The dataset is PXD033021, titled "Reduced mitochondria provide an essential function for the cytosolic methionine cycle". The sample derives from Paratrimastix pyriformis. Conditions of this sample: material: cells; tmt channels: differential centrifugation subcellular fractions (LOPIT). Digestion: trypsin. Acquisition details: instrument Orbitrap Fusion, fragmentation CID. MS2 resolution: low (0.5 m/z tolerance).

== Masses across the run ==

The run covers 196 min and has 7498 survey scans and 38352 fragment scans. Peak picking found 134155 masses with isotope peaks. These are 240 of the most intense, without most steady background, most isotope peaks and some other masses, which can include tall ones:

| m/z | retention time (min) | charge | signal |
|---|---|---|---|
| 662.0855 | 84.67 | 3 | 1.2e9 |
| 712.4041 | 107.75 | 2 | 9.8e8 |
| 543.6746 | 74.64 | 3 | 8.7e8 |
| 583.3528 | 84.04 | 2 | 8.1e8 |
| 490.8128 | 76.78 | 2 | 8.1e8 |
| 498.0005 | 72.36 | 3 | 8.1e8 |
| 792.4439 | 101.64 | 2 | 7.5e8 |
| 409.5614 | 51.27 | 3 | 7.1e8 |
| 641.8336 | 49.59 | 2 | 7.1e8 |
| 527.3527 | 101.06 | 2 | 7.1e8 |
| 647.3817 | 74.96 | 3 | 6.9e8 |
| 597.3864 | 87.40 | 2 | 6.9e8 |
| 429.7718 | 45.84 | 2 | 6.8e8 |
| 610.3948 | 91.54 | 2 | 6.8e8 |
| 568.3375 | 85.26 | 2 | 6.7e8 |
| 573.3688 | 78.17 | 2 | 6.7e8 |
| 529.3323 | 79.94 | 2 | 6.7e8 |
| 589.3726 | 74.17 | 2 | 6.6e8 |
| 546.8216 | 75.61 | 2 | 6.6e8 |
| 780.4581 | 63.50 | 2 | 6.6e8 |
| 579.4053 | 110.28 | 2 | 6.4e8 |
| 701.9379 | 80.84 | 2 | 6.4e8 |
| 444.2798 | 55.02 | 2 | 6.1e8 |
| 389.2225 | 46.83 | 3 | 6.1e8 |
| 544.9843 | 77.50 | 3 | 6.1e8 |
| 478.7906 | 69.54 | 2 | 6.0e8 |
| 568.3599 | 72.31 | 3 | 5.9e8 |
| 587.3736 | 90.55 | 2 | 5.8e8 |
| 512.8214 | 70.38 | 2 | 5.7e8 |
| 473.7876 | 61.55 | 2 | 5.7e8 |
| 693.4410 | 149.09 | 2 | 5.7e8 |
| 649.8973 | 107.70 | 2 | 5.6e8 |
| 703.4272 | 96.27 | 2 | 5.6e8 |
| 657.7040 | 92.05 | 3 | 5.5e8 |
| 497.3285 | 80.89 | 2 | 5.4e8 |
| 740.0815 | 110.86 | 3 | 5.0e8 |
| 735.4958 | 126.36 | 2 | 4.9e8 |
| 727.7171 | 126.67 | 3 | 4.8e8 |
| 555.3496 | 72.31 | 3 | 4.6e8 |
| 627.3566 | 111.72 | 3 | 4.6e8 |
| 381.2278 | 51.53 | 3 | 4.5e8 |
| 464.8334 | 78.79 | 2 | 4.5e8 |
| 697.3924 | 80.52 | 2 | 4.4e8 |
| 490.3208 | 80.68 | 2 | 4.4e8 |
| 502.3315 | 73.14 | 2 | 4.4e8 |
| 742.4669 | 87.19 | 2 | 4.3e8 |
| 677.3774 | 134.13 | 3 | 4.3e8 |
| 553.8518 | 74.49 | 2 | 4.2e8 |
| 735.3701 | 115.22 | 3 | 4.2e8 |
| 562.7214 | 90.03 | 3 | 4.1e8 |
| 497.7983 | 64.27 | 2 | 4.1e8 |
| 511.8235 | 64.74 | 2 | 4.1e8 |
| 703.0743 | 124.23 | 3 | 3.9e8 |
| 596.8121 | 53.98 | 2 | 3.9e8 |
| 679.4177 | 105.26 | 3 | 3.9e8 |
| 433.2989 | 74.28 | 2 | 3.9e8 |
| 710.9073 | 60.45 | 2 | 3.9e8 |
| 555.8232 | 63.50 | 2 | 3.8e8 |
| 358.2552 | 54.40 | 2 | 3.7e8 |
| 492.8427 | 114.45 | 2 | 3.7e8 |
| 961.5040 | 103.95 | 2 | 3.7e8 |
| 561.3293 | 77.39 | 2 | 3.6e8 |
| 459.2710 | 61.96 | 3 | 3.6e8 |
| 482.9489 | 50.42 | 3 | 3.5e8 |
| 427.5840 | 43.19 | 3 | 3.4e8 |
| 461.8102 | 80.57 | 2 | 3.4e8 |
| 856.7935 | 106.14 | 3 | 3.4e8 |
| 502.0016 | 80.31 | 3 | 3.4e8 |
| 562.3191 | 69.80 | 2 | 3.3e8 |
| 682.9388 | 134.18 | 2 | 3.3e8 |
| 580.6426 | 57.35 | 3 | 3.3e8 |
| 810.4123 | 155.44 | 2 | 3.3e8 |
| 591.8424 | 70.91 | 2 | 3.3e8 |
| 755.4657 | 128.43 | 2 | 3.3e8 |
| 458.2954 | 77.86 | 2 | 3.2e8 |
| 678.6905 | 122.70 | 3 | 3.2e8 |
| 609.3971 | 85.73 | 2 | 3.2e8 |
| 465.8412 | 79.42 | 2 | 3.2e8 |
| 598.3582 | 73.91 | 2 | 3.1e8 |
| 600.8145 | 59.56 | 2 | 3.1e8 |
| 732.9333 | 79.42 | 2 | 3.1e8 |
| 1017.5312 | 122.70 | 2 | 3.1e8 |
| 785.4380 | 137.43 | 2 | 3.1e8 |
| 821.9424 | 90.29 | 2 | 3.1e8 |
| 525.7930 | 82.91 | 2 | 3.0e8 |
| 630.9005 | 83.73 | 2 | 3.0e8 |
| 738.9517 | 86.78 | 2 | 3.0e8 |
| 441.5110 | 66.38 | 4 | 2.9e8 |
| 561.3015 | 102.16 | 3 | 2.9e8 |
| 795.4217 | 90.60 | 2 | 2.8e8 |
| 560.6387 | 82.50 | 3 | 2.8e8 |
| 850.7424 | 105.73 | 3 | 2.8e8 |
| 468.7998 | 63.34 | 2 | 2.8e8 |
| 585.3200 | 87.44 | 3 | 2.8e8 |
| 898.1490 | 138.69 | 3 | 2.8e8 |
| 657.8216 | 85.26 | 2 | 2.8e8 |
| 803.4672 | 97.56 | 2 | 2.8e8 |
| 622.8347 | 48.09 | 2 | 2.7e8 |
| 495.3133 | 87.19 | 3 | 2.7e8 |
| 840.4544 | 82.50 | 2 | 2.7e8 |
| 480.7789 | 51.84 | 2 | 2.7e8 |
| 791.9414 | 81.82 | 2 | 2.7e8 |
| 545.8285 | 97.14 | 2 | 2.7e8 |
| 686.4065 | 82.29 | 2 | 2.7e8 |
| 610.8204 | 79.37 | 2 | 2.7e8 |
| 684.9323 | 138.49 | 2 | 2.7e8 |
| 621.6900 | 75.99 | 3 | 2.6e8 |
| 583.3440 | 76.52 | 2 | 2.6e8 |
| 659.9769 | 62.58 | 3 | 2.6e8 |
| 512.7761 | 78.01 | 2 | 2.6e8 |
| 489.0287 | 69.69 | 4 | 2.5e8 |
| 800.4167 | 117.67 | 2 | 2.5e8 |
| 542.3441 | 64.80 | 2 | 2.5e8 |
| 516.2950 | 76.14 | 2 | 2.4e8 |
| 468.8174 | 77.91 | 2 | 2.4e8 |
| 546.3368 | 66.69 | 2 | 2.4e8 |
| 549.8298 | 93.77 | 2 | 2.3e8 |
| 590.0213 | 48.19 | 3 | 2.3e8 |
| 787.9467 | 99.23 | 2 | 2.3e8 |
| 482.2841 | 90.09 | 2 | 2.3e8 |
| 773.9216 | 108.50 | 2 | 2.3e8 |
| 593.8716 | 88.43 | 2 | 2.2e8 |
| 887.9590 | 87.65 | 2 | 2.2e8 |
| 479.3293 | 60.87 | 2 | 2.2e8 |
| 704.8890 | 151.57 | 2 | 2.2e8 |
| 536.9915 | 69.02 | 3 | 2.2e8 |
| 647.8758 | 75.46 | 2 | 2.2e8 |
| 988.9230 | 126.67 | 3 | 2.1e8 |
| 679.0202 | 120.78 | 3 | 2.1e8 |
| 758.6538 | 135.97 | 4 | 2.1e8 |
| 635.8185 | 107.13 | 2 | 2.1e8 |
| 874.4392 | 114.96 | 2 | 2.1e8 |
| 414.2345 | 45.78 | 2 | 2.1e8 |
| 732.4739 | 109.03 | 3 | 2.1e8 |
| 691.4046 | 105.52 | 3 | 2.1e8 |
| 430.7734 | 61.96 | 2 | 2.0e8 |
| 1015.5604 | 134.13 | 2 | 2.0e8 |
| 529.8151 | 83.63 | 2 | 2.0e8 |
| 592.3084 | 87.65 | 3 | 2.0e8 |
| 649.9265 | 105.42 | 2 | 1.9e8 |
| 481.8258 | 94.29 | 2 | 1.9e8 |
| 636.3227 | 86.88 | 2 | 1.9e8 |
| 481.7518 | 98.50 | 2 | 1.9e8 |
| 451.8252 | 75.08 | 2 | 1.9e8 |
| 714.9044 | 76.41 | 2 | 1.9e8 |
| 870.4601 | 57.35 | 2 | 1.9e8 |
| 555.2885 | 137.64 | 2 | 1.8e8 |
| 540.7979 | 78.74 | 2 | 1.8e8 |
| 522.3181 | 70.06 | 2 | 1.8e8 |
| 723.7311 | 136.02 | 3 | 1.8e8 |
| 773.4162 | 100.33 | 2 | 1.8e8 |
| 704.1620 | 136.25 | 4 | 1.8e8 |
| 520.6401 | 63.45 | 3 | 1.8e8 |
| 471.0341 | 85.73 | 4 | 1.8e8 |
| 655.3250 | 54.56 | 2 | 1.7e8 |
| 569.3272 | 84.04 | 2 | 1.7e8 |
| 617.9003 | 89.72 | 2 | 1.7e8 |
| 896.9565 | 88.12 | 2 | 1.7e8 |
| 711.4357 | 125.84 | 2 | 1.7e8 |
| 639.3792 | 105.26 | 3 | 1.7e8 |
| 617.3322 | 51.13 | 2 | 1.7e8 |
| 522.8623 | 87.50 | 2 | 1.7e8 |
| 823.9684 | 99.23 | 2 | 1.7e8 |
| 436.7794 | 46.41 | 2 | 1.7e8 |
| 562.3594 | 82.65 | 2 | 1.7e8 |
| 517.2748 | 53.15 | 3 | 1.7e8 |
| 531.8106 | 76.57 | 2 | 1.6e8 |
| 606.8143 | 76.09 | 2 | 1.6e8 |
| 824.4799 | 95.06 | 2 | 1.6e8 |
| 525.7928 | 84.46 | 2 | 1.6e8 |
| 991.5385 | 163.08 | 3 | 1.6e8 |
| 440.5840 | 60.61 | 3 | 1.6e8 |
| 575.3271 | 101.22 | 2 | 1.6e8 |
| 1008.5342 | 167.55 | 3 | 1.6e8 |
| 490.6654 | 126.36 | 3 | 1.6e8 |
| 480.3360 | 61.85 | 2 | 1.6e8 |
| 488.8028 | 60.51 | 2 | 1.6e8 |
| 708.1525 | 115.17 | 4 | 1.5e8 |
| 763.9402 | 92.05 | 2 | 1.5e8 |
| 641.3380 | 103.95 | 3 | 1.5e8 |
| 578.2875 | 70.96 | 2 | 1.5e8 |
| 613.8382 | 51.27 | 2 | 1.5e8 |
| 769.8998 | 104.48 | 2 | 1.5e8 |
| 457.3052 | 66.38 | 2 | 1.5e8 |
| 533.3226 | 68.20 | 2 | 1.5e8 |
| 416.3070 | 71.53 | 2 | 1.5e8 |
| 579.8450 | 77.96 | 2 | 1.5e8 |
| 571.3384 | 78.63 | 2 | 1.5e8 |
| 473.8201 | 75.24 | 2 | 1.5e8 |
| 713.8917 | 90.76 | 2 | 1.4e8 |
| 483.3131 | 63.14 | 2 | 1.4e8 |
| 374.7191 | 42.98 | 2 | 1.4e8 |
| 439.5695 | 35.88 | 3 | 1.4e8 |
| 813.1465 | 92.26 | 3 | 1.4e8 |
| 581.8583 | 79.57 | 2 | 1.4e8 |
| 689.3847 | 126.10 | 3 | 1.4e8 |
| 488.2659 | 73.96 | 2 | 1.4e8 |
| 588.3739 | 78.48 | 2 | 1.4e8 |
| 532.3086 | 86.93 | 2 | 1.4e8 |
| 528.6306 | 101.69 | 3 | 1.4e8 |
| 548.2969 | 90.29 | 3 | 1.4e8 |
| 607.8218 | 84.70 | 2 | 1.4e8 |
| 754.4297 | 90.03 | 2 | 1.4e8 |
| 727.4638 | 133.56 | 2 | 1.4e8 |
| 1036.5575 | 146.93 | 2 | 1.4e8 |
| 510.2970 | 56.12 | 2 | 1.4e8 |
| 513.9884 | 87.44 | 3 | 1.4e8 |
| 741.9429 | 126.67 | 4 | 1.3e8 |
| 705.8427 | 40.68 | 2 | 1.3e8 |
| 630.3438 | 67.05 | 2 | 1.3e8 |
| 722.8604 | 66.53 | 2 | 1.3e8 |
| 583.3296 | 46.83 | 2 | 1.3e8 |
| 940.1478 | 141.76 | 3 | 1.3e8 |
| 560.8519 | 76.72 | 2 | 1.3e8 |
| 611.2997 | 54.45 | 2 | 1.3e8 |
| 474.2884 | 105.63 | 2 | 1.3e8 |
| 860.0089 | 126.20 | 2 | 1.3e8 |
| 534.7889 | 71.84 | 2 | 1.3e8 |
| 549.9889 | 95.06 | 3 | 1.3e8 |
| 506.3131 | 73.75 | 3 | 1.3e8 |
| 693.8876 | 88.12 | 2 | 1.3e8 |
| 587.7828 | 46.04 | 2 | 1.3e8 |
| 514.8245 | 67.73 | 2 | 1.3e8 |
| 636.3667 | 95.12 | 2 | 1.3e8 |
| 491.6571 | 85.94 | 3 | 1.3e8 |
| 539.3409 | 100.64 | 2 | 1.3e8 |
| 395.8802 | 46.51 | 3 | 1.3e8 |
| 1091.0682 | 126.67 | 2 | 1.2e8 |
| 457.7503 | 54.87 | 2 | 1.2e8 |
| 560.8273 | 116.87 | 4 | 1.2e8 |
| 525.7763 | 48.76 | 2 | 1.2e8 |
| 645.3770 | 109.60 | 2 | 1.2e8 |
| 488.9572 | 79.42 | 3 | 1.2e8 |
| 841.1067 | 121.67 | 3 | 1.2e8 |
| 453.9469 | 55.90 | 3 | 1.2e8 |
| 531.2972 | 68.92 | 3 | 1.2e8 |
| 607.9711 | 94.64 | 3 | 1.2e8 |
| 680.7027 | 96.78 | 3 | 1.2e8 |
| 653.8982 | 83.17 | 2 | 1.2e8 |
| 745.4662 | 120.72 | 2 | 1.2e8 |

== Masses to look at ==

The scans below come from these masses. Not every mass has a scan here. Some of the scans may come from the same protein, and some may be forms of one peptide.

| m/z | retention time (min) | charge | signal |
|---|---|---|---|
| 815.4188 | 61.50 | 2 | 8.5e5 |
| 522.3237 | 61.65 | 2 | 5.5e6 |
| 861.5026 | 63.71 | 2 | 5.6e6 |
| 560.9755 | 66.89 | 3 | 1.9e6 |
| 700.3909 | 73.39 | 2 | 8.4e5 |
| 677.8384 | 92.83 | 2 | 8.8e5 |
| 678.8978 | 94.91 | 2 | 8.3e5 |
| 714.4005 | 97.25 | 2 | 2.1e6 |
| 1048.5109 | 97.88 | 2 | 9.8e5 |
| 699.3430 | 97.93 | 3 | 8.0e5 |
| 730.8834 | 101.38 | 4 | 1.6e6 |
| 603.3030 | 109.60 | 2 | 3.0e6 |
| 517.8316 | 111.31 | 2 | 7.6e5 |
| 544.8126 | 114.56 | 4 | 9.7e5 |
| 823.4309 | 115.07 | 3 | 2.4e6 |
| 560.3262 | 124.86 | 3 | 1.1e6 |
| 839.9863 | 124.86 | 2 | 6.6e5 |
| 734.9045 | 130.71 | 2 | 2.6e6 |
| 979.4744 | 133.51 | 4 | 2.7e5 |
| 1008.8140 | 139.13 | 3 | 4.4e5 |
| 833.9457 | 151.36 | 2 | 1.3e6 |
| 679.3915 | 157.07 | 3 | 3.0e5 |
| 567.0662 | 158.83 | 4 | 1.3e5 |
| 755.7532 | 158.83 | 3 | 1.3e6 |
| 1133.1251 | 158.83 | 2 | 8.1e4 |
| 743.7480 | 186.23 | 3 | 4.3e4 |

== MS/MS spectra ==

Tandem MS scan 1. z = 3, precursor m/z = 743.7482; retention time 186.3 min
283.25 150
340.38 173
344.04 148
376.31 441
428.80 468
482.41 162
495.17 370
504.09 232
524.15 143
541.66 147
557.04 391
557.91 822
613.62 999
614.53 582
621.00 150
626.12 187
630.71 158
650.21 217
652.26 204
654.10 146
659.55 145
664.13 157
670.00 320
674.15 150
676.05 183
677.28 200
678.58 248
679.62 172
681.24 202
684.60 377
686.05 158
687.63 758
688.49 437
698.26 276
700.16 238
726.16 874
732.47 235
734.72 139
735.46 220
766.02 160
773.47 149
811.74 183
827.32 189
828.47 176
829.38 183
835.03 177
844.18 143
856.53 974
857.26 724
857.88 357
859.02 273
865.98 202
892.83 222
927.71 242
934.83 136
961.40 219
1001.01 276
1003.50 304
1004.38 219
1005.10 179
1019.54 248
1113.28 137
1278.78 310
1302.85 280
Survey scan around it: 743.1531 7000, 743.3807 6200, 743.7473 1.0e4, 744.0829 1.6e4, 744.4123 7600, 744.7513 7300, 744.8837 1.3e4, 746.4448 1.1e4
ID: (+229.16)-DPVTWVWLFPELQTLR - favoured
From: F-box domain-containing protein (PAPYR_1705, A0ABQ8UVL5), if the peptide is right
Ion assignments:
630.71	y5
856.53	y7
428.80	y7++
1003.50	y8
1302.85	y10
652.26	y10++
927.71	b6
687.63	b9++
857.26	b12++
678.58	b9-H2O++
1004.38	y8 isotope

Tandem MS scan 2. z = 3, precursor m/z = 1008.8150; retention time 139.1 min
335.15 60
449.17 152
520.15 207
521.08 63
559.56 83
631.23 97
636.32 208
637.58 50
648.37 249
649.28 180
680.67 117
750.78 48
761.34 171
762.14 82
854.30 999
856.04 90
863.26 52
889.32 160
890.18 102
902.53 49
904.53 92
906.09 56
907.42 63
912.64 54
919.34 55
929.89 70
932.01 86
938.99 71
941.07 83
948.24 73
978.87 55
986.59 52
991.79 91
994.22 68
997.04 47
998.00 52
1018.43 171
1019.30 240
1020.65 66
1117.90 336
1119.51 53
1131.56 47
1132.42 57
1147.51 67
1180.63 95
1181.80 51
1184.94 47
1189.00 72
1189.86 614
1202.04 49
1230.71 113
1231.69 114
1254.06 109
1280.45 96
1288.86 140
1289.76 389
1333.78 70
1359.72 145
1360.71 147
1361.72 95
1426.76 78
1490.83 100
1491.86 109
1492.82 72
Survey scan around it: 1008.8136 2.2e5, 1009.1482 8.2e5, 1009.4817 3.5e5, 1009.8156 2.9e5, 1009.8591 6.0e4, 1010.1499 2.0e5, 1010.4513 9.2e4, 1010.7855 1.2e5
ID: (+229.16)-ENYPEGVVLEMSNDSLEQLQANC(+57.02)R - secure
From: Adenylate kinase isoenzyme 6 homolog (PAPYR_4029, A0ABQ8UL72)
Ion assignments:
335.15	y2
449.17	y3
520.15	y4
648.37	y5
761.34	y6
889.32	y7
1131.56	y9
636.32	b3
919.34	b6
1117.90	b8
559.56	b8++
1230.71	b9
1359.72	b10
1490.83	b11
1189.00	b19++
1288.86	b21++
631.23	y5-NH3
902.53	b6-NH3
1018.43	y8 or b7
521.08	y4 isotope
762.14	y6 isotope
890.18	y7 isotope
1360.71	b10 isotope
1491.86	b11 isotope

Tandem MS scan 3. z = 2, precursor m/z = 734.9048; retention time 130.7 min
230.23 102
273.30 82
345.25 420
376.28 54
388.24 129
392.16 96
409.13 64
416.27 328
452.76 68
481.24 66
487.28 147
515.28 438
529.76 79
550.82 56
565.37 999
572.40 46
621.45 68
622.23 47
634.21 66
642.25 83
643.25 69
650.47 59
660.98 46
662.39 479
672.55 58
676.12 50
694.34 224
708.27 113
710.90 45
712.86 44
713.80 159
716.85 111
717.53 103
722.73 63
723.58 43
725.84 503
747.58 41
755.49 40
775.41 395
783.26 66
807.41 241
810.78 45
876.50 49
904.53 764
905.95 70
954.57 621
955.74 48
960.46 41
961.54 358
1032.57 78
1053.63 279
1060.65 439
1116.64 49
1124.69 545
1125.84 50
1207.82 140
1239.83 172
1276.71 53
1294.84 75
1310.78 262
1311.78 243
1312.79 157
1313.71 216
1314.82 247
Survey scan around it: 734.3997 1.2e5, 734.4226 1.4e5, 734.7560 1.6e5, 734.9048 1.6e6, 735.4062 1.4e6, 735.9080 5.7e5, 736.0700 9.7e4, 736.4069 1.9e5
ID: (+229.16)-DAVFLEGVFSR - secure
From: UDP-glucose 4-epimerase (PAPYR_701, A0ABQ8UY48)
Ion assignments:
409.13	y3
565.37	y5
694.34	y6
807.41	y7
954.57	y8
1053.63	y9
1124.69	y10
345.25	b1
416.27	b2
515.28	b3
662.39	b4
775.41	b5
904.53	b6
961.54	b7
1060.65	b8
1207.82	b9
1294.84	b10
392.16	y3-NH3
1276.71	b10-H2O
388.24	a2
487.28	a3
747.58	a5
876.50	a6
1032.57	a8
725.84	precursor-H2O++
955.74	y8 isotope
1125.84	y10 isotope

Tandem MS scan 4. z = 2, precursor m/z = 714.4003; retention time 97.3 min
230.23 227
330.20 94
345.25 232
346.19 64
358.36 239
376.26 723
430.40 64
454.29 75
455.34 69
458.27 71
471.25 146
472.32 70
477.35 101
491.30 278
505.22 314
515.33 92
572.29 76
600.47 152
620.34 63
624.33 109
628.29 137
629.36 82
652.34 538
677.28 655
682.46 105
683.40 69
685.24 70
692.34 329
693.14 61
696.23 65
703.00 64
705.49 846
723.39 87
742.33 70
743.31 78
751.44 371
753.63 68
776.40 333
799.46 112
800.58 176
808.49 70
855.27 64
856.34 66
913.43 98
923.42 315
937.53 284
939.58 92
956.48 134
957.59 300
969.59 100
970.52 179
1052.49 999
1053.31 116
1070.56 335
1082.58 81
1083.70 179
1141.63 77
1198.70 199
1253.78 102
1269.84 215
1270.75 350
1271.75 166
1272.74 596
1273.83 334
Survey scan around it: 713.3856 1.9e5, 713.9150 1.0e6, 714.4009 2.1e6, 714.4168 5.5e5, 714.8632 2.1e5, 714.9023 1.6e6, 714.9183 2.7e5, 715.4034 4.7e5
ID: (+229.16)-GAFFVGEDK(+229.16) - secure
From: Microfibrillar-associated protein 1 (PAPYR_4152, A0ABQ8UKL8)
Ion assignments:
376.26	y1
491.30	y2
620.34	y3
677.28	y4
776.40	y5
923.42	y6
1070.56	y7
1141.63	y8
505.22	b3
652.34	b4
751.44	b5
808.49	b6
937.53	b7
1052.49	b8
330.20	a2
477.35	a3
624.33	a4
723.39	a5
358.36	b2 or y1-H2O
705.49	precursor-H2O++
1053.31	b8 isotope

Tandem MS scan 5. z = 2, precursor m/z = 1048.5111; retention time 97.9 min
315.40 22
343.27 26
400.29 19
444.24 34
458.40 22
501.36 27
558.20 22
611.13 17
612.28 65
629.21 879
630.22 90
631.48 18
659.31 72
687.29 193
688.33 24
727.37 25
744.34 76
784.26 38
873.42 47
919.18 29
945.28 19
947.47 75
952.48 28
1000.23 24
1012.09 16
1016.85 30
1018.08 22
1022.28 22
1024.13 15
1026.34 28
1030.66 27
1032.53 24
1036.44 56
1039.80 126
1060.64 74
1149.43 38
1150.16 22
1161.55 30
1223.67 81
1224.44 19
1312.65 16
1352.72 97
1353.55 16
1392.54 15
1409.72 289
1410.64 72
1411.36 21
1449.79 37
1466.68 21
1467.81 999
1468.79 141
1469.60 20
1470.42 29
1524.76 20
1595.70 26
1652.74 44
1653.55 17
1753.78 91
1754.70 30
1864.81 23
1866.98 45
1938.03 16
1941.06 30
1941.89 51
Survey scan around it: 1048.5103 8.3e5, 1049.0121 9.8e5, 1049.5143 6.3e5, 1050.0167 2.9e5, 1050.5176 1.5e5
ID: (+229.16)-LTGGEPYLYEDGPNEGR - secure
From: Uncharacterized protein (PAPYR_6410, A0ABQ8UFI7)
Ion assignments:
629.21	y6
744.34	y7
873.42	y8
1036.44	y9
1149.43	y10
1409.72	y12
1595.70	y14
1652.74	y15
1753.78	y16
343.27	b1
444.24	b2
501.36	b3
687.29	b5
947.47	b7
1060.64	b8
1223.67	b9
1352.72	b10
1467.81	b11
1524.76	b12
1864.81	b15
612.28	y6-NH3
727.37	y7-NH3
1449.79	b11-H2O
315.40	a1
659.31	a5
1032.53	a8
1039.80	precursor-H2O++
630.22	y6 isotope
688.33	b5 isotope
1353.55	b10 isotope
1410.64	y12 isotope
1468.79	b11 isotope
1653.55	y15 isotope
1754.70	y16 isotope

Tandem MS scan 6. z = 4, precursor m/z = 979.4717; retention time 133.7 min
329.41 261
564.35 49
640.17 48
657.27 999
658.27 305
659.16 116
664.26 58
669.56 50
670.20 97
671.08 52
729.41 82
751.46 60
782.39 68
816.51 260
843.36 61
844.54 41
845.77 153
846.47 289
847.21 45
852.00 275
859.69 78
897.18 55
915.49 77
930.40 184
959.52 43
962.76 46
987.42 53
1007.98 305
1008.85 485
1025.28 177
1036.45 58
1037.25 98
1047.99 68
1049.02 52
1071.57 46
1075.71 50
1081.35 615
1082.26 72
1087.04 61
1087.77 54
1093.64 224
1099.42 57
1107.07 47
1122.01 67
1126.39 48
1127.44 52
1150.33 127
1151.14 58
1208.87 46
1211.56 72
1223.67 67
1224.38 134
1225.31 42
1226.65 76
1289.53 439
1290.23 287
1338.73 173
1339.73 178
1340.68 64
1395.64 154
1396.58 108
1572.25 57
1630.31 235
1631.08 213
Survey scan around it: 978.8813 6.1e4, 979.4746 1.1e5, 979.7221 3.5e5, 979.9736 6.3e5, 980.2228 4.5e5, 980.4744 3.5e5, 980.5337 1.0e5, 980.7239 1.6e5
ID: (+229.16)-ETLRPC(+57.02)PSNYDQPAGVGIGGFMPDPWSVPC(+57.02)QPR - probable
From: Uncharacterized protein (PAPYR_7724, A0ABQ8UCA6)
Ion assignments:
657.27	y5
329.41	y5++
843.36	y7
1126.39	y9
1338.73	y11
670.20	y11++
729.41	b4
845.77	b12++
930.40	b14++
1007.98	b16++
1036.45	b17++
1150.33	b20++
1289.53	b22++
1395.64	b24++
658.27	y5 isotope
844.54	y7 isotope
1339.73	y11 isotope

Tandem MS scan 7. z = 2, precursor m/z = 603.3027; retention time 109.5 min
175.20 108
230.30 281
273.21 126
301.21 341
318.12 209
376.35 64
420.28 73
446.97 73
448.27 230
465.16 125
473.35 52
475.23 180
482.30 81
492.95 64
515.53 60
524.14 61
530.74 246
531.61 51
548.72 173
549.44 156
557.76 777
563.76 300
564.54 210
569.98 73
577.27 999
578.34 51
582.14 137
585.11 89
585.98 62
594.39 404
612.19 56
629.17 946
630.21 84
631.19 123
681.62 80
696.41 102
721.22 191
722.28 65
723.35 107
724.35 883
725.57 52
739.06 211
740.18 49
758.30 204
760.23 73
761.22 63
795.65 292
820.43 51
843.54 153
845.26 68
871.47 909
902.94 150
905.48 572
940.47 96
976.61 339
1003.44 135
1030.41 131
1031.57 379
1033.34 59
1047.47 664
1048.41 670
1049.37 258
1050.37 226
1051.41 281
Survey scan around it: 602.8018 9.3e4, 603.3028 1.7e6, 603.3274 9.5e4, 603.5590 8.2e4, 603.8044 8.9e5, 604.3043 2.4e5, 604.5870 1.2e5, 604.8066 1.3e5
ID: (+229.16)-AFEFFC(+57.02)R - secure
From: UDP-glucose 4-epimerase (PAPYR_701, A0ABQ8UY48)
Ion assignments:
175.20	y1
482.30	y3
629.17	y4
758.30	y5
905.48	y6
301.21	b1
448.27	b2
577.27	b3
724.35	b4
871.47	b5
1031.57	b6
318.12	y2-NH3
465.16	y3-NH3
612.19	y4-NH3
273.21	a1
420.28	a2
549.44	a3
696.41	a4
1003.44	a6
594.39	precursor-H2O++
578.34	b3 isotope
630.21	y4 isotope

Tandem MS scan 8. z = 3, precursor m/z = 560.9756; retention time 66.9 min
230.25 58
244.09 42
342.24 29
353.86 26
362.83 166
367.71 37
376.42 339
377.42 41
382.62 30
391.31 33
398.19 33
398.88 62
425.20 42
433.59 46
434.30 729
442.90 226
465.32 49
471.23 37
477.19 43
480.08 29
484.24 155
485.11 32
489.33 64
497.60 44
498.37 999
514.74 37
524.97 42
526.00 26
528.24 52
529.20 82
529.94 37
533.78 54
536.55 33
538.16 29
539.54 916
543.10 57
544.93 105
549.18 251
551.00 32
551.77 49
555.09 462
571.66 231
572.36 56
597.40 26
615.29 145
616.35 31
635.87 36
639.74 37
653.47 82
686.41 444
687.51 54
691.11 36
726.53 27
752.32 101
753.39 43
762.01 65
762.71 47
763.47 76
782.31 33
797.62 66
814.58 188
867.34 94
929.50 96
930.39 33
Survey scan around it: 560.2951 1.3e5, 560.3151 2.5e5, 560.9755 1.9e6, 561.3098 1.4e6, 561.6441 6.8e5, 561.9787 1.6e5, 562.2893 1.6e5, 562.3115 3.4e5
ID: (+229.16)-LQGSHDQFYK(+229.16) - secure
From: Uncharacterized protein (PAPYR_4566, A0ABQ8UJV8)
Ion assignments:
376.42	y1
539.54	y2
686.41	y3
814.58	y4
929.50	y5
465.32	y5++
533.78	y6++
471.23	b2
528.24	b3
615.29	b4
752.32	b5
867.34	b6
434.30	b6++
498.37	b7++
571.66	b8++
653.47	b9++
555.09	precursor-H2O+++
377.42	y1 isotope
616.35	b4 isotope
687.51	y3 isotope
753.39	b5 isotope
930.39	y5 isotope

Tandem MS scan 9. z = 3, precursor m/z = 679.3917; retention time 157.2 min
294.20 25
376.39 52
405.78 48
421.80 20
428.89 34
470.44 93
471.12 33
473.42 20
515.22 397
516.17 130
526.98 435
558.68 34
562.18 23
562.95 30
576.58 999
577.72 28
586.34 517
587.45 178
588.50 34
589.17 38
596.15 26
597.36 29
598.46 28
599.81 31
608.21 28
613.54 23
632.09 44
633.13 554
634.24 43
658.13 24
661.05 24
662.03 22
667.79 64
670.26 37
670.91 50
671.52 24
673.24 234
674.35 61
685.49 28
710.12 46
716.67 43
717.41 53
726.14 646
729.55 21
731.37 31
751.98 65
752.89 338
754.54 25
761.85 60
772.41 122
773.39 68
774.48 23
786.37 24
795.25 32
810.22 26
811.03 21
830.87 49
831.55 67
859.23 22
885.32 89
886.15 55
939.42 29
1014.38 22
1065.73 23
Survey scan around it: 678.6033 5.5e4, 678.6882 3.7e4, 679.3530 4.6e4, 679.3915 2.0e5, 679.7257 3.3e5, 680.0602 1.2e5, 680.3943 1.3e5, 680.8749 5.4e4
ID: (+229.16)-DAPLLAELVLVSAPNER - secure
From: F-box domain-containing protein (PAPYR_1705, A0ABQ8UVL5)
Ion assignments:
515.22	y4
586.34	y5
673.24	y6
772.41	y7
885.32	y8
939.42	b7
470.44	b7++
526.98	b8++
576.58	b9++
633.13	b10++
726.14	b12++
516.17	y4 isotope
587.45	y5 isotope
674.35	y6 isotope
773.39	y7 isotope
886.15	y8 isotope

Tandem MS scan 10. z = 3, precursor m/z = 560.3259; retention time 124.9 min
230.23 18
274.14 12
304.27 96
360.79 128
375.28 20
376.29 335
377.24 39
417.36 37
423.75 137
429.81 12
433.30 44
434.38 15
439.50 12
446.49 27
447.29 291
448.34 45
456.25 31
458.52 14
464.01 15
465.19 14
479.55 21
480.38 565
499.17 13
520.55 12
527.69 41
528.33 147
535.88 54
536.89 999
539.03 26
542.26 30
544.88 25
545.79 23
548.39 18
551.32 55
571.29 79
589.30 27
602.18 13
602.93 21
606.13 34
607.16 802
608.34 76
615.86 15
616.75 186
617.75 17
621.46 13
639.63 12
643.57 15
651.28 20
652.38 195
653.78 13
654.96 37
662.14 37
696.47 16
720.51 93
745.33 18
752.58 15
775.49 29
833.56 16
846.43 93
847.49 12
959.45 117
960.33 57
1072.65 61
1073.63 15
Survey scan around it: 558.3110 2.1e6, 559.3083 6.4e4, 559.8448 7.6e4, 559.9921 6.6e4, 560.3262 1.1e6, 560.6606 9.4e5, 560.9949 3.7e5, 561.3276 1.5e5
ID: (+229.16)-ATMELALLC(+57.02)AK(+229.16) - secure
From: Small RNA degrading nuclease 5 (PAPYR_9414, A0ABQ8U8G2)
Ion assignments:
376.29	y1
447.29	y2
607.16	y3
304.27	y3++
720.51	y4
360.79	y4++
417.36	y5++
775.49	b5
846.43	b6
423.75	b6++
959.45	b7
480.38	b7++
1072.65	b8
536.89	b8++
616.75	b9++
652.38	b10++
589.30	y3-H2O
377.24	y1 isotope
448.34	y2 isotope
608.34	y3 isotope
847.49	b6 isotope
960.33	b7 isotope
1073.63	b8 isotope

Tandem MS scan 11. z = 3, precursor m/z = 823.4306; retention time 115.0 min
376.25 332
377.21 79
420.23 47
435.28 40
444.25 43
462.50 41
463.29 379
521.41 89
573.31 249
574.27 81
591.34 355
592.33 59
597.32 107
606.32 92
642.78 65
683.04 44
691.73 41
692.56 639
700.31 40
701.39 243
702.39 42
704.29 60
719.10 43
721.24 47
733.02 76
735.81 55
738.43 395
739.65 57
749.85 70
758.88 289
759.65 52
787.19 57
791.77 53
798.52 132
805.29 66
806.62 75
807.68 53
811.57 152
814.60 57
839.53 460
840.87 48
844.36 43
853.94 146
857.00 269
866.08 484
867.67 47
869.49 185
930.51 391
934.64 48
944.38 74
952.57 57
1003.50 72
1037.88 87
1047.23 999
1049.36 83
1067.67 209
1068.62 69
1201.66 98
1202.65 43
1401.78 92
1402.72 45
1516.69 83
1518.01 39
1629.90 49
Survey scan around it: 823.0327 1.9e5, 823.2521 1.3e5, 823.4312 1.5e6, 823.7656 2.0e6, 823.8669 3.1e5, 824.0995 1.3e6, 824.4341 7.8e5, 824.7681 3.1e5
ID: (+229.16)-TLEGPAADGC(+57.02)TVDITFQSK(+229.16) - secure
From: EGF-like domain-containing protein (PAPYR_5067, A0ABQ8UM10)
Ion assignments:
376.25	y1
463.29	y2
591.34	y3
738.43	y4
839.53	y5
420.23	y5++
952.57	y6
1067.67	y7
444.25	b2
573.31	b3
798.52	b6
869.49	b7
521.41	b9++
1201.66	b10
1401.78	b12
701.39	b12++
1516.69	b13
758.88	b13++
1629.90	b14
866.08	b15++
1003.50	b17++
1047.23	b18++
934.64	y6-H2O
642.78	b11-H2O++
692.56	b12-H2O++
749.85	b13-H2O++
857.00	b15-H2O++
930.51	b16-H2O++
1037.88	b18-H2O++
377.21	y1 isotope
574.27	b3 isotope
1068.62	y7 isotope
1202.65	b10 isotope
1402.72	b12 isotope

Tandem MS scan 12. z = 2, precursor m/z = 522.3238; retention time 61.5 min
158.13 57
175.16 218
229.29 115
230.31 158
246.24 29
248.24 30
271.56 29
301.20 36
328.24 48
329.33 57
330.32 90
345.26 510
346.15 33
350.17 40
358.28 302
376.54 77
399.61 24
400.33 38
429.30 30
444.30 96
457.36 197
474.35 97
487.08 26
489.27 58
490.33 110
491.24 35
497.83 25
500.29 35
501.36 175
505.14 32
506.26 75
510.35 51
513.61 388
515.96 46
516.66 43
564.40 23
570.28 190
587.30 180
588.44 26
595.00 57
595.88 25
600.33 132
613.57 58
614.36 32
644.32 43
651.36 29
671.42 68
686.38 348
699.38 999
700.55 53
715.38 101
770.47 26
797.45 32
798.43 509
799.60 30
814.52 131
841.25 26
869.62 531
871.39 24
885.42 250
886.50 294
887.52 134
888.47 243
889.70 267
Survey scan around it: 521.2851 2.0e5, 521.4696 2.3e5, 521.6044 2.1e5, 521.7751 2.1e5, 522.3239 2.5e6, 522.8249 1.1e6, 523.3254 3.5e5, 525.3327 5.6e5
ID: (+229.16)-QVIEVAR - secure
From: UDP-glucose 4-epimerase (PAPYR_701, A0ABQ8UY48)
Ion assignments:
175.16	y1
246.24	y2
345.26	y3
474.35	y4
587.30	y5
686.38	y6
358.28	b1
457.36	b2
570.28	b3
699.38	b4
798.43	b5
869.62	b6
158.13	y1-NH3
328.24	y3-NH3
330.32	a1
429.30	a2
513.61	precursor-H2O++
588.44	y5 isotope
700.55	b4 isotope
799.60	b5 isotope

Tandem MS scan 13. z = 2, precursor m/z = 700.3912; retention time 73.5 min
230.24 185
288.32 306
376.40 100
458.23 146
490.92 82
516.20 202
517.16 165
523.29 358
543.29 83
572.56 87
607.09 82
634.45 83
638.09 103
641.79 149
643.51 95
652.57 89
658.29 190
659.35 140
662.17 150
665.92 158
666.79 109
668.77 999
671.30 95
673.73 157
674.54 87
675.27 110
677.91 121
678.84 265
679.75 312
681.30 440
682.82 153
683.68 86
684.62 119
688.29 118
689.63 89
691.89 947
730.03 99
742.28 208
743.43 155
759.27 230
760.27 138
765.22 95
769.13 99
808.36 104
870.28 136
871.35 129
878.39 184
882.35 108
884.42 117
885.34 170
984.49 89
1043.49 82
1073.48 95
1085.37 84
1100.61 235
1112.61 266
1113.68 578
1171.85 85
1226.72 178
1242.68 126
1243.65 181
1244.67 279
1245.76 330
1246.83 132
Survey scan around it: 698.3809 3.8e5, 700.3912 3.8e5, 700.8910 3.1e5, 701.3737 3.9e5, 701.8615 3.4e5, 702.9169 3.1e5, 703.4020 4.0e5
ID: (+229.16)-AGGTPEQLELR - outside chance
From: F-box domain-containing protein (PAPYR_1705, A0ABQ8UVL5), if the peptide is right
Ion assignments:
288.32	y2
658.29	y5
884.42	y7
516.20	b4
742.28	b6
870.28	b7
1112.61	b9

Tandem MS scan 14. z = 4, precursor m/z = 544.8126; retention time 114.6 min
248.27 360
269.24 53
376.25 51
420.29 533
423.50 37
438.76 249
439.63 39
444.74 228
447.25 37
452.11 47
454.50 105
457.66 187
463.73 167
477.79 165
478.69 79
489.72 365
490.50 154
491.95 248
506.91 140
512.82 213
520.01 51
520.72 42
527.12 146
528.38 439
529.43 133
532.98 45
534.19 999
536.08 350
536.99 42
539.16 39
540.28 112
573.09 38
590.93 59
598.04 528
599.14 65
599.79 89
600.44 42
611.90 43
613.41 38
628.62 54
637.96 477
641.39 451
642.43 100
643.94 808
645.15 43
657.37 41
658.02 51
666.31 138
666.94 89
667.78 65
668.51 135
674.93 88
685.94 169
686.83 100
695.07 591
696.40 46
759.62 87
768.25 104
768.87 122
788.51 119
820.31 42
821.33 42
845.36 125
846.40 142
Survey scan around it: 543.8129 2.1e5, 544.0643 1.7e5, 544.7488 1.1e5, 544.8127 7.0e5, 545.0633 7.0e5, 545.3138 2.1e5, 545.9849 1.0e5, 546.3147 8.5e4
ID: no confident match

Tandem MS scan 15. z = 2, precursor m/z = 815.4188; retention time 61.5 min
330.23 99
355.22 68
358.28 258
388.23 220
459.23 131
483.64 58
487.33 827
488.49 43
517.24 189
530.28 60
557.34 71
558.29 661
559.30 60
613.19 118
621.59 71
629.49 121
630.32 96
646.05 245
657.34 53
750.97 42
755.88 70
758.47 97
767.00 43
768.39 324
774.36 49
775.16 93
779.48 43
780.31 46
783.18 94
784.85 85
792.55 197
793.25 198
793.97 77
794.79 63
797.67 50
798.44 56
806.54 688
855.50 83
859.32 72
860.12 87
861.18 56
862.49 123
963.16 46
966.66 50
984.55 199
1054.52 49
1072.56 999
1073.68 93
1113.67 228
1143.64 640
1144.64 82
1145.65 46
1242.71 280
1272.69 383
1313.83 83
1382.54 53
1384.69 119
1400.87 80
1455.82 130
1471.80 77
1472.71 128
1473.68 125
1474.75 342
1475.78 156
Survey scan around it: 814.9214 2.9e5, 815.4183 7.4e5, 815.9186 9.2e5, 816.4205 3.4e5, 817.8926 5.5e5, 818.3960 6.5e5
ID: (+229.16)-QEAPLSEEEAAAR - secure
From: Microfibrillar-associated protein 1 (PAPYR_4152, A0ABQ8UKL8)
Ion assignments:
388.23	y4
517.24	y5
775.16	y7
862.49	y8
1072.56	y10
1143.64	y11
1272.69	y12
358.28	b1
487.33	b2
558.29	b3
768.39	b5
855.50	b6
984.55	b7
1113.67	b8
1242.71	b9
1313.83	b10
1384.69	b11
1455.82	b12
1054.52	y10-H2O
966.66	b7-H2O
330.23	a1
459.23	a2
530.28	a3
806.54	precursor-H2O++
559.30	b3 isotope
1073.68	y10 isotope
1144.64	y11 isotope

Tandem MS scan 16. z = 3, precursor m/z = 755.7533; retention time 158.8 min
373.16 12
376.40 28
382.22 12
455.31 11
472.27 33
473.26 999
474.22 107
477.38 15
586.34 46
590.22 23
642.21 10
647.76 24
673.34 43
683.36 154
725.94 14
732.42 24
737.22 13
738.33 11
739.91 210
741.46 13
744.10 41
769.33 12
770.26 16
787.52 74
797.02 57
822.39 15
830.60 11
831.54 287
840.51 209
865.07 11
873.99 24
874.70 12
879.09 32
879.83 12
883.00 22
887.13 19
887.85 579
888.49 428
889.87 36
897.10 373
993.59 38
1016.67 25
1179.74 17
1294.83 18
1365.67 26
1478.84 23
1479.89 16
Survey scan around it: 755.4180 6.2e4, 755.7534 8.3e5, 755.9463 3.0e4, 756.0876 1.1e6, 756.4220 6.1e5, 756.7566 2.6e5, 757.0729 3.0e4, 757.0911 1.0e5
ID: (+229.16)-INFQGGFWDAINSIPK(+229.16) - secure
From: Derlin (PAPYR_5556, A0ABQ8UH69)
Ion assignments:
376.40	y1
473.26	y2
673.34	y4
787.52	y5
732.42	b4
993.59	b7
590.22	b8++
647.76	b9++
1365.67	b10
683.36	b10++
1478.84	b11
739.91	b11++
797.02	b12++
840.51	b13++
897.10	b14++
887.85	b14-H2O++
831.54	y13++ or b13-H2O++
474.22	y2 isotope
1479.89	b11 isotope

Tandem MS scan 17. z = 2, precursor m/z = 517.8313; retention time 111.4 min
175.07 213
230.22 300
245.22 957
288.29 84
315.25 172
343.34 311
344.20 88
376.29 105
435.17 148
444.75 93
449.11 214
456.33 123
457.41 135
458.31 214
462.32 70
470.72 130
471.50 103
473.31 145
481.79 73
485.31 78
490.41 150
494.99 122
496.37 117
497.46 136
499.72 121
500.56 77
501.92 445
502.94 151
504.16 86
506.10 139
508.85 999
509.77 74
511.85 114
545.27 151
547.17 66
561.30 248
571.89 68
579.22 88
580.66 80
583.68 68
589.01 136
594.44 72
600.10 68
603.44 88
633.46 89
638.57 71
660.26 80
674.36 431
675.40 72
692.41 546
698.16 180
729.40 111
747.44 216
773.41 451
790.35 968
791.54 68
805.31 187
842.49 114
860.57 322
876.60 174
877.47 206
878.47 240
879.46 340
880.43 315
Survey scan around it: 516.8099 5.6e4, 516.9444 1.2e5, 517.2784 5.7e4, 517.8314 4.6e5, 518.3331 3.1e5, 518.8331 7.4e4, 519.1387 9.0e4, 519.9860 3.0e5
ID: (+229.16)-LLFGSLR - probable
From: F-box domain-containing protein (PAPYR_1705, A0ABQ8UVL5)
Ion assignments:
175.07	y1
288.29	y2
579.22	y5
692.41	y6
343.34	b1
456.33	b2
603.44	b3
747.44	b5
860.57	b6
561.30	y5-H2O
729.40	b5-H2O
842.49	b6-H2O
315.25	a1
508.85	precursor-H2O++

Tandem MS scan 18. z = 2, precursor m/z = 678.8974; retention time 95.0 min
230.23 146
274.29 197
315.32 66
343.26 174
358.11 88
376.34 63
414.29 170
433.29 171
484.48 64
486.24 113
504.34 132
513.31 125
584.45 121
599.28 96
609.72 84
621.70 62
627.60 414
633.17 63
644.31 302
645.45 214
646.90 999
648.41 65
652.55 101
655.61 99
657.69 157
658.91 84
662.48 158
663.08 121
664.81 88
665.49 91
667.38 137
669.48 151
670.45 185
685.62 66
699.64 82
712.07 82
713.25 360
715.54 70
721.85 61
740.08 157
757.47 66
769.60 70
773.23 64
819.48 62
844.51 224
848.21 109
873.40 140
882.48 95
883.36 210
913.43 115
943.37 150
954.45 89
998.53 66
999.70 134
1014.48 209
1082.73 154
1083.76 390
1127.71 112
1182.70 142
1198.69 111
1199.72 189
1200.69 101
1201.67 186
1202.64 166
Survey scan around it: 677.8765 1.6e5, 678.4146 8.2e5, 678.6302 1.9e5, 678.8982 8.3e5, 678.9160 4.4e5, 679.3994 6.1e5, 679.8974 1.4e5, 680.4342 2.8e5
ID: (+229.16)-LAVAEC(+57.02)PVLR - secure
From: Uncharacterized protein (PAPYR_6410, A0ABQ8UFI7)
Ion assignments:
484.48	y4
644.31	y5
773.23	y6
844.51	y7
943.37	y8
1014.48	y9
343.26	b1
414.29	b2
513.31	b3
584.45	b4
713.25	b5
873.40	b6
1182.70	b9
315.32	a1

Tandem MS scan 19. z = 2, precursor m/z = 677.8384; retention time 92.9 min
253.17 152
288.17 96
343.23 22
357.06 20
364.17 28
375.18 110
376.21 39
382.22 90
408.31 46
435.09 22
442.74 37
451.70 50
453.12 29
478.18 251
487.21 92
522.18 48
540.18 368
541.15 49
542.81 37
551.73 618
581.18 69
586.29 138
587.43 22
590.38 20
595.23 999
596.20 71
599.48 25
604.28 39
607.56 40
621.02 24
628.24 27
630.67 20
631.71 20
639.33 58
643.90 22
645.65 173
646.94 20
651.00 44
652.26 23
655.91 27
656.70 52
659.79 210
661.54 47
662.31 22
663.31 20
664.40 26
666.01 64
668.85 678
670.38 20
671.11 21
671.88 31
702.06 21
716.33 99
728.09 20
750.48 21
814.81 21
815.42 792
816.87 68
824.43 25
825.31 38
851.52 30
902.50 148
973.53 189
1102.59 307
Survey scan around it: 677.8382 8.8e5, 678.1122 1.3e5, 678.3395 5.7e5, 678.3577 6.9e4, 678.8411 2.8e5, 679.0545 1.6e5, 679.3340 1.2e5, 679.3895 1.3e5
ID: (+229.16)-TQADAVSAESF - secure
From: EGF-like domain-containing protein (PAPYR_5067, A0ABQ8UM10)
Ion assignments:
253.17	y2
382.22	y3
453.12	y4
540.18	y5
639.33	y6
825.31	y8
716.33	b5
815.42	b6
902.50	b7
973.53	b8
1102.59	b9
364.17	y3-H2O
522.18	y5-H2O
628.24	b4-NH3
668.85	precursor-H2O++
541.15	y5 isotope

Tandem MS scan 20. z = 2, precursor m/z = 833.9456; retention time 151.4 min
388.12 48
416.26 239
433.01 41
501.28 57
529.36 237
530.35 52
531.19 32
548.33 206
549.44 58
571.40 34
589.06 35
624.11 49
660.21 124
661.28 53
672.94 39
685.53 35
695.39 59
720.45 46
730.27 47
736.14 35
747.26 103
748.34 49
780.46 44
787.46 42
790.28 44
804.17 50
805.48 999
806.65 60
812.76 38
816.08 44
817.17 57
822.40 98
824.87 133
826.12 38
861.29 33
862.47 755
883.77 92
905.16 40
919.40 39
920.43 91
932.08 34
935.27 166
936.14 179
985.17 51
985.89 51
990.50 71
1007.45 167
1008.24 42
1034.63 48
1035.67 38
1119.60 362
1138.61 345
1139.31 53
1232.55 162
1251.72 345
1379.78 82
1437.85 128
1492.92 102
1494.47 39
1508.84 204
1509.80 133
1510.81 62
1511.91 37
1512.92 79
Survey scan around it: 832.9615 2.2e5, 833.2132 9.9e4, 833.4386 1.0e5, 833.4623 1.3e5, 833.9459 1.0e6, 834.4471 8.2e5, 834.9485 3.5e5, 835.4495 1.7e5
ID: (+229.16)-WLMSDGAELFLR - secure
From: UDP-glucose 4-epimerase (PAPYR_701, A0ABQ8UY48)
Ion assignments:
548.33	y4
805.48	y7
920.43	y8
1007.45	y9
1138.61	y10
1251.72	y11
416.26	b1
529.36	b2
660.21	b3
747.26	b4
862.47	b5
919.40	b6
1119.60	b8
1232.55	b9
1379.78	b10
1492.92	b11
787.46	y7-H2O
388.12	a1
501.28	a2
824.87	precursor-H2O++
549.44	y4 isotope
661.28	b3 isotope
806.65	y7 isotope

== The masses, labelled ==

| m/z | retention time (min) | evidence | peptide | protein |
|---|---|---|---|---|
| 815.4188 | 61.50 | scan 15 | (+229.16)-QEAPLSEEEAAAR | Microfibrillar-associated protein 1 (A0ABQ8UKL8) |
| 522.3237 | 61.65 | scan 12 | (+229.16)-QVIEVAR | UDP-glucose 4-epimerase (A0ABQ8UY48) |
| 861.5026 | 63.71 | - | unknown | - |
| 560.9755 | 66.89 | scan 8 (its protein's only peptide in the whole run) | (+229.16)-LQGSHDQFYK(+229.16) | Uncharacterized protein (A0ABQ8UJV8) (rests on one peptide) |
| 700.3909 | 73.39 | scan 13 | (+229.16)-AGGTPEQLELR (only a guess) | F-box domain-containing protein (A0ABQ8UVL5), if the peptide is right |
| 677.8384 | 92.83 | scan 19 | (+229.16)-TQADAVSAESF | EGF-like domain-containing protein (A0ABQ8UM10) |
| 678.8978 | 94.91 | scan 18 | (+229.16)-LAVAEC(+57.02)PVLR | Uncharacterized protein (A0ABQ8UFI7) |
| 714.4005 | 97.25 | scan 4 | (+229.16)-GAFFVGEDK(+229.16) | Microfibrillar-associated protein 1 (A0ABQ8UKL8) |
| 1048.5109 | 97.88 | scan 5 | (+229.16)-LTGGEPYLYEDGPNEGR | Uncharacterized protein (A0ABQ8UFI7) |
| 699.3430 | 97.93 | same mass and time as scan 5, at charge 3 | (+229.16)-LTGGEPYLYEDGPNEGR | Uncharacterized protein (A0ABQ8UFI7) |
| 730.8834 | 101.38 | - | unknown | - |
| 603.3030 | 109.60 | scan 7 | (+229.16)-AFEFFC(+57.02)R | UDP-glucose 4-epimerase (A0ABQ8UY48) |
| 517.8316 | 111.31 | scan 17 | (+229.16)-LLFGSLR | F-box domain-containing protein (A0ABQ8UVL5) |
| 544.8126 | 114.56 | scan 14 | unknown | - |
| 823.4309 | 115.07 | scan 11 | (+229.16)-TLEGPAADGC(+57.02)TVDITFQSK(+229.16) | EGF-like domain-containing protein (A0ABQ8UM10) |
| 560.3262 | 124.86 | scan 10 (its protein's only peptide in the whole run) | (+229.16)-ATMELALLC(+57.02)AK(+229.16) | Small RNA degrading nuclease 5 (A0ABQ8U8G2) (rests on one peptide) |
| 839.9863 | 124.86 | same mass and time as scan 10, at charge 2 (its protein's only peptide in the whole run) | (+229.16)-ATMELALLC(+57.02)AK(+229.16) | Small RNA degrading nuclease 5 (A0ABQ8U8G2) (rests on one peptide) |
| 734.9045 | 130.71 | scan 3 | (+229.16)-DAVFLEGVFSR | UDP-glucose 4-epimerase (A0ABQ8UY48) |
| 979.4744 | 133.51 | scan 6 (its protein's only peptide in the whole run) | (+229.16)-ETLRPC(+57.02)PSNYDQPAGVGIGGFMPDPWSVPC(+57.02)QPR | Uncharacterized protein (A0ABQ8UCA6) (rests on one peptide) |
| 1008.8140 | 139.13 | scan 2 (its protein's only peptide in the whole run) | (+229.16)-ENYPEGVVLEMSNDSLEQLQANC(+57.02)R | Adenylate kinase isoenzyme 6 homolog (A0ABQ8UL72) (rests on one peptide) |
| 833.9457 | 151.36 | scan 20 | (+229.16)-WLMSDGAELFLR | UDP-glucose 4-epimerase (A0ABQ8UY48) |
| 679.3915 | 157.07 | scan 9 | (+229.16)-DAPLLAELVLVSAPNER | F-box domain-containing protein (A0ABQ8UVL5) |
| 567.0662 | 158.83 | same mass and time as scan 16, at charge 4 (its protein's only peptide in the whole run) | (+229.16)-INFQGGFWDAINSIPK(+229.16) | Derlin (A0ABQ8UH69) (rests on one peptide) |
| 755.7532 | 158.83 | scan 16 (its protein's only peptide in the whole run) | (+229.16)-INFQGGFWDAINSIPK(+229.16) | Derlin (A0ABQ8UH69) (rests on one peptide) |
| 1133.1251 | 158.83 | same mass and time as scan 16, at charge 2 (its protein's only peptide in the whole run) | (+229.16)-INFQGGFWDAINSIPK(+229.16) | Derlin (A0ABQ8UH69) (rests on one peptide) |
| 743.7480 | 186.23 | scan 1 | (+229.16)-DPVTWVWLFPELQTLR (uncertain) | F-box domain-containing protein (A0ABQ8UVL5), if the peptide is right |

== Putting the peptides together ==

- Scans 3, 7, 12 and 20: 4 peptides of UDP-glucose 4-epimerase (PAPYR_701, A0ABQ8UY48). These scans cover residues 272-283, 349-355, 628-638 and 861-867 of its 932 residues.
- Scans 4 and 15: 2 peptides of Microfibrillar-associated protein 1 (PAPYR_4152, A0ABQ8UKL8). These scans cover residues 117-129 and 359-367 of its 551 residues.
- Scans 5 and 18: 2 peptides of Uncharacterized protein (PAPYR_6410, A0ABQ8UFI7). These scans cover residues 339-355 and 492-501 of its 731 residues.
- Scans 9 and 17: 2 peptides of F-box domain-containing protein (PAPYR_1705, A0ABQ8UVL5). These scans cover residues 873-879 and 1219-1235 of its 2128 residues. Scans 1 and 13 may belong here too.
- Scans 11 and 19: 2 peptides of EGF-like domain-containing protein (PAPYR_5067, A0ABQ8UM10). These scans cover residues 98-108 and 316-334 of its 463 residues.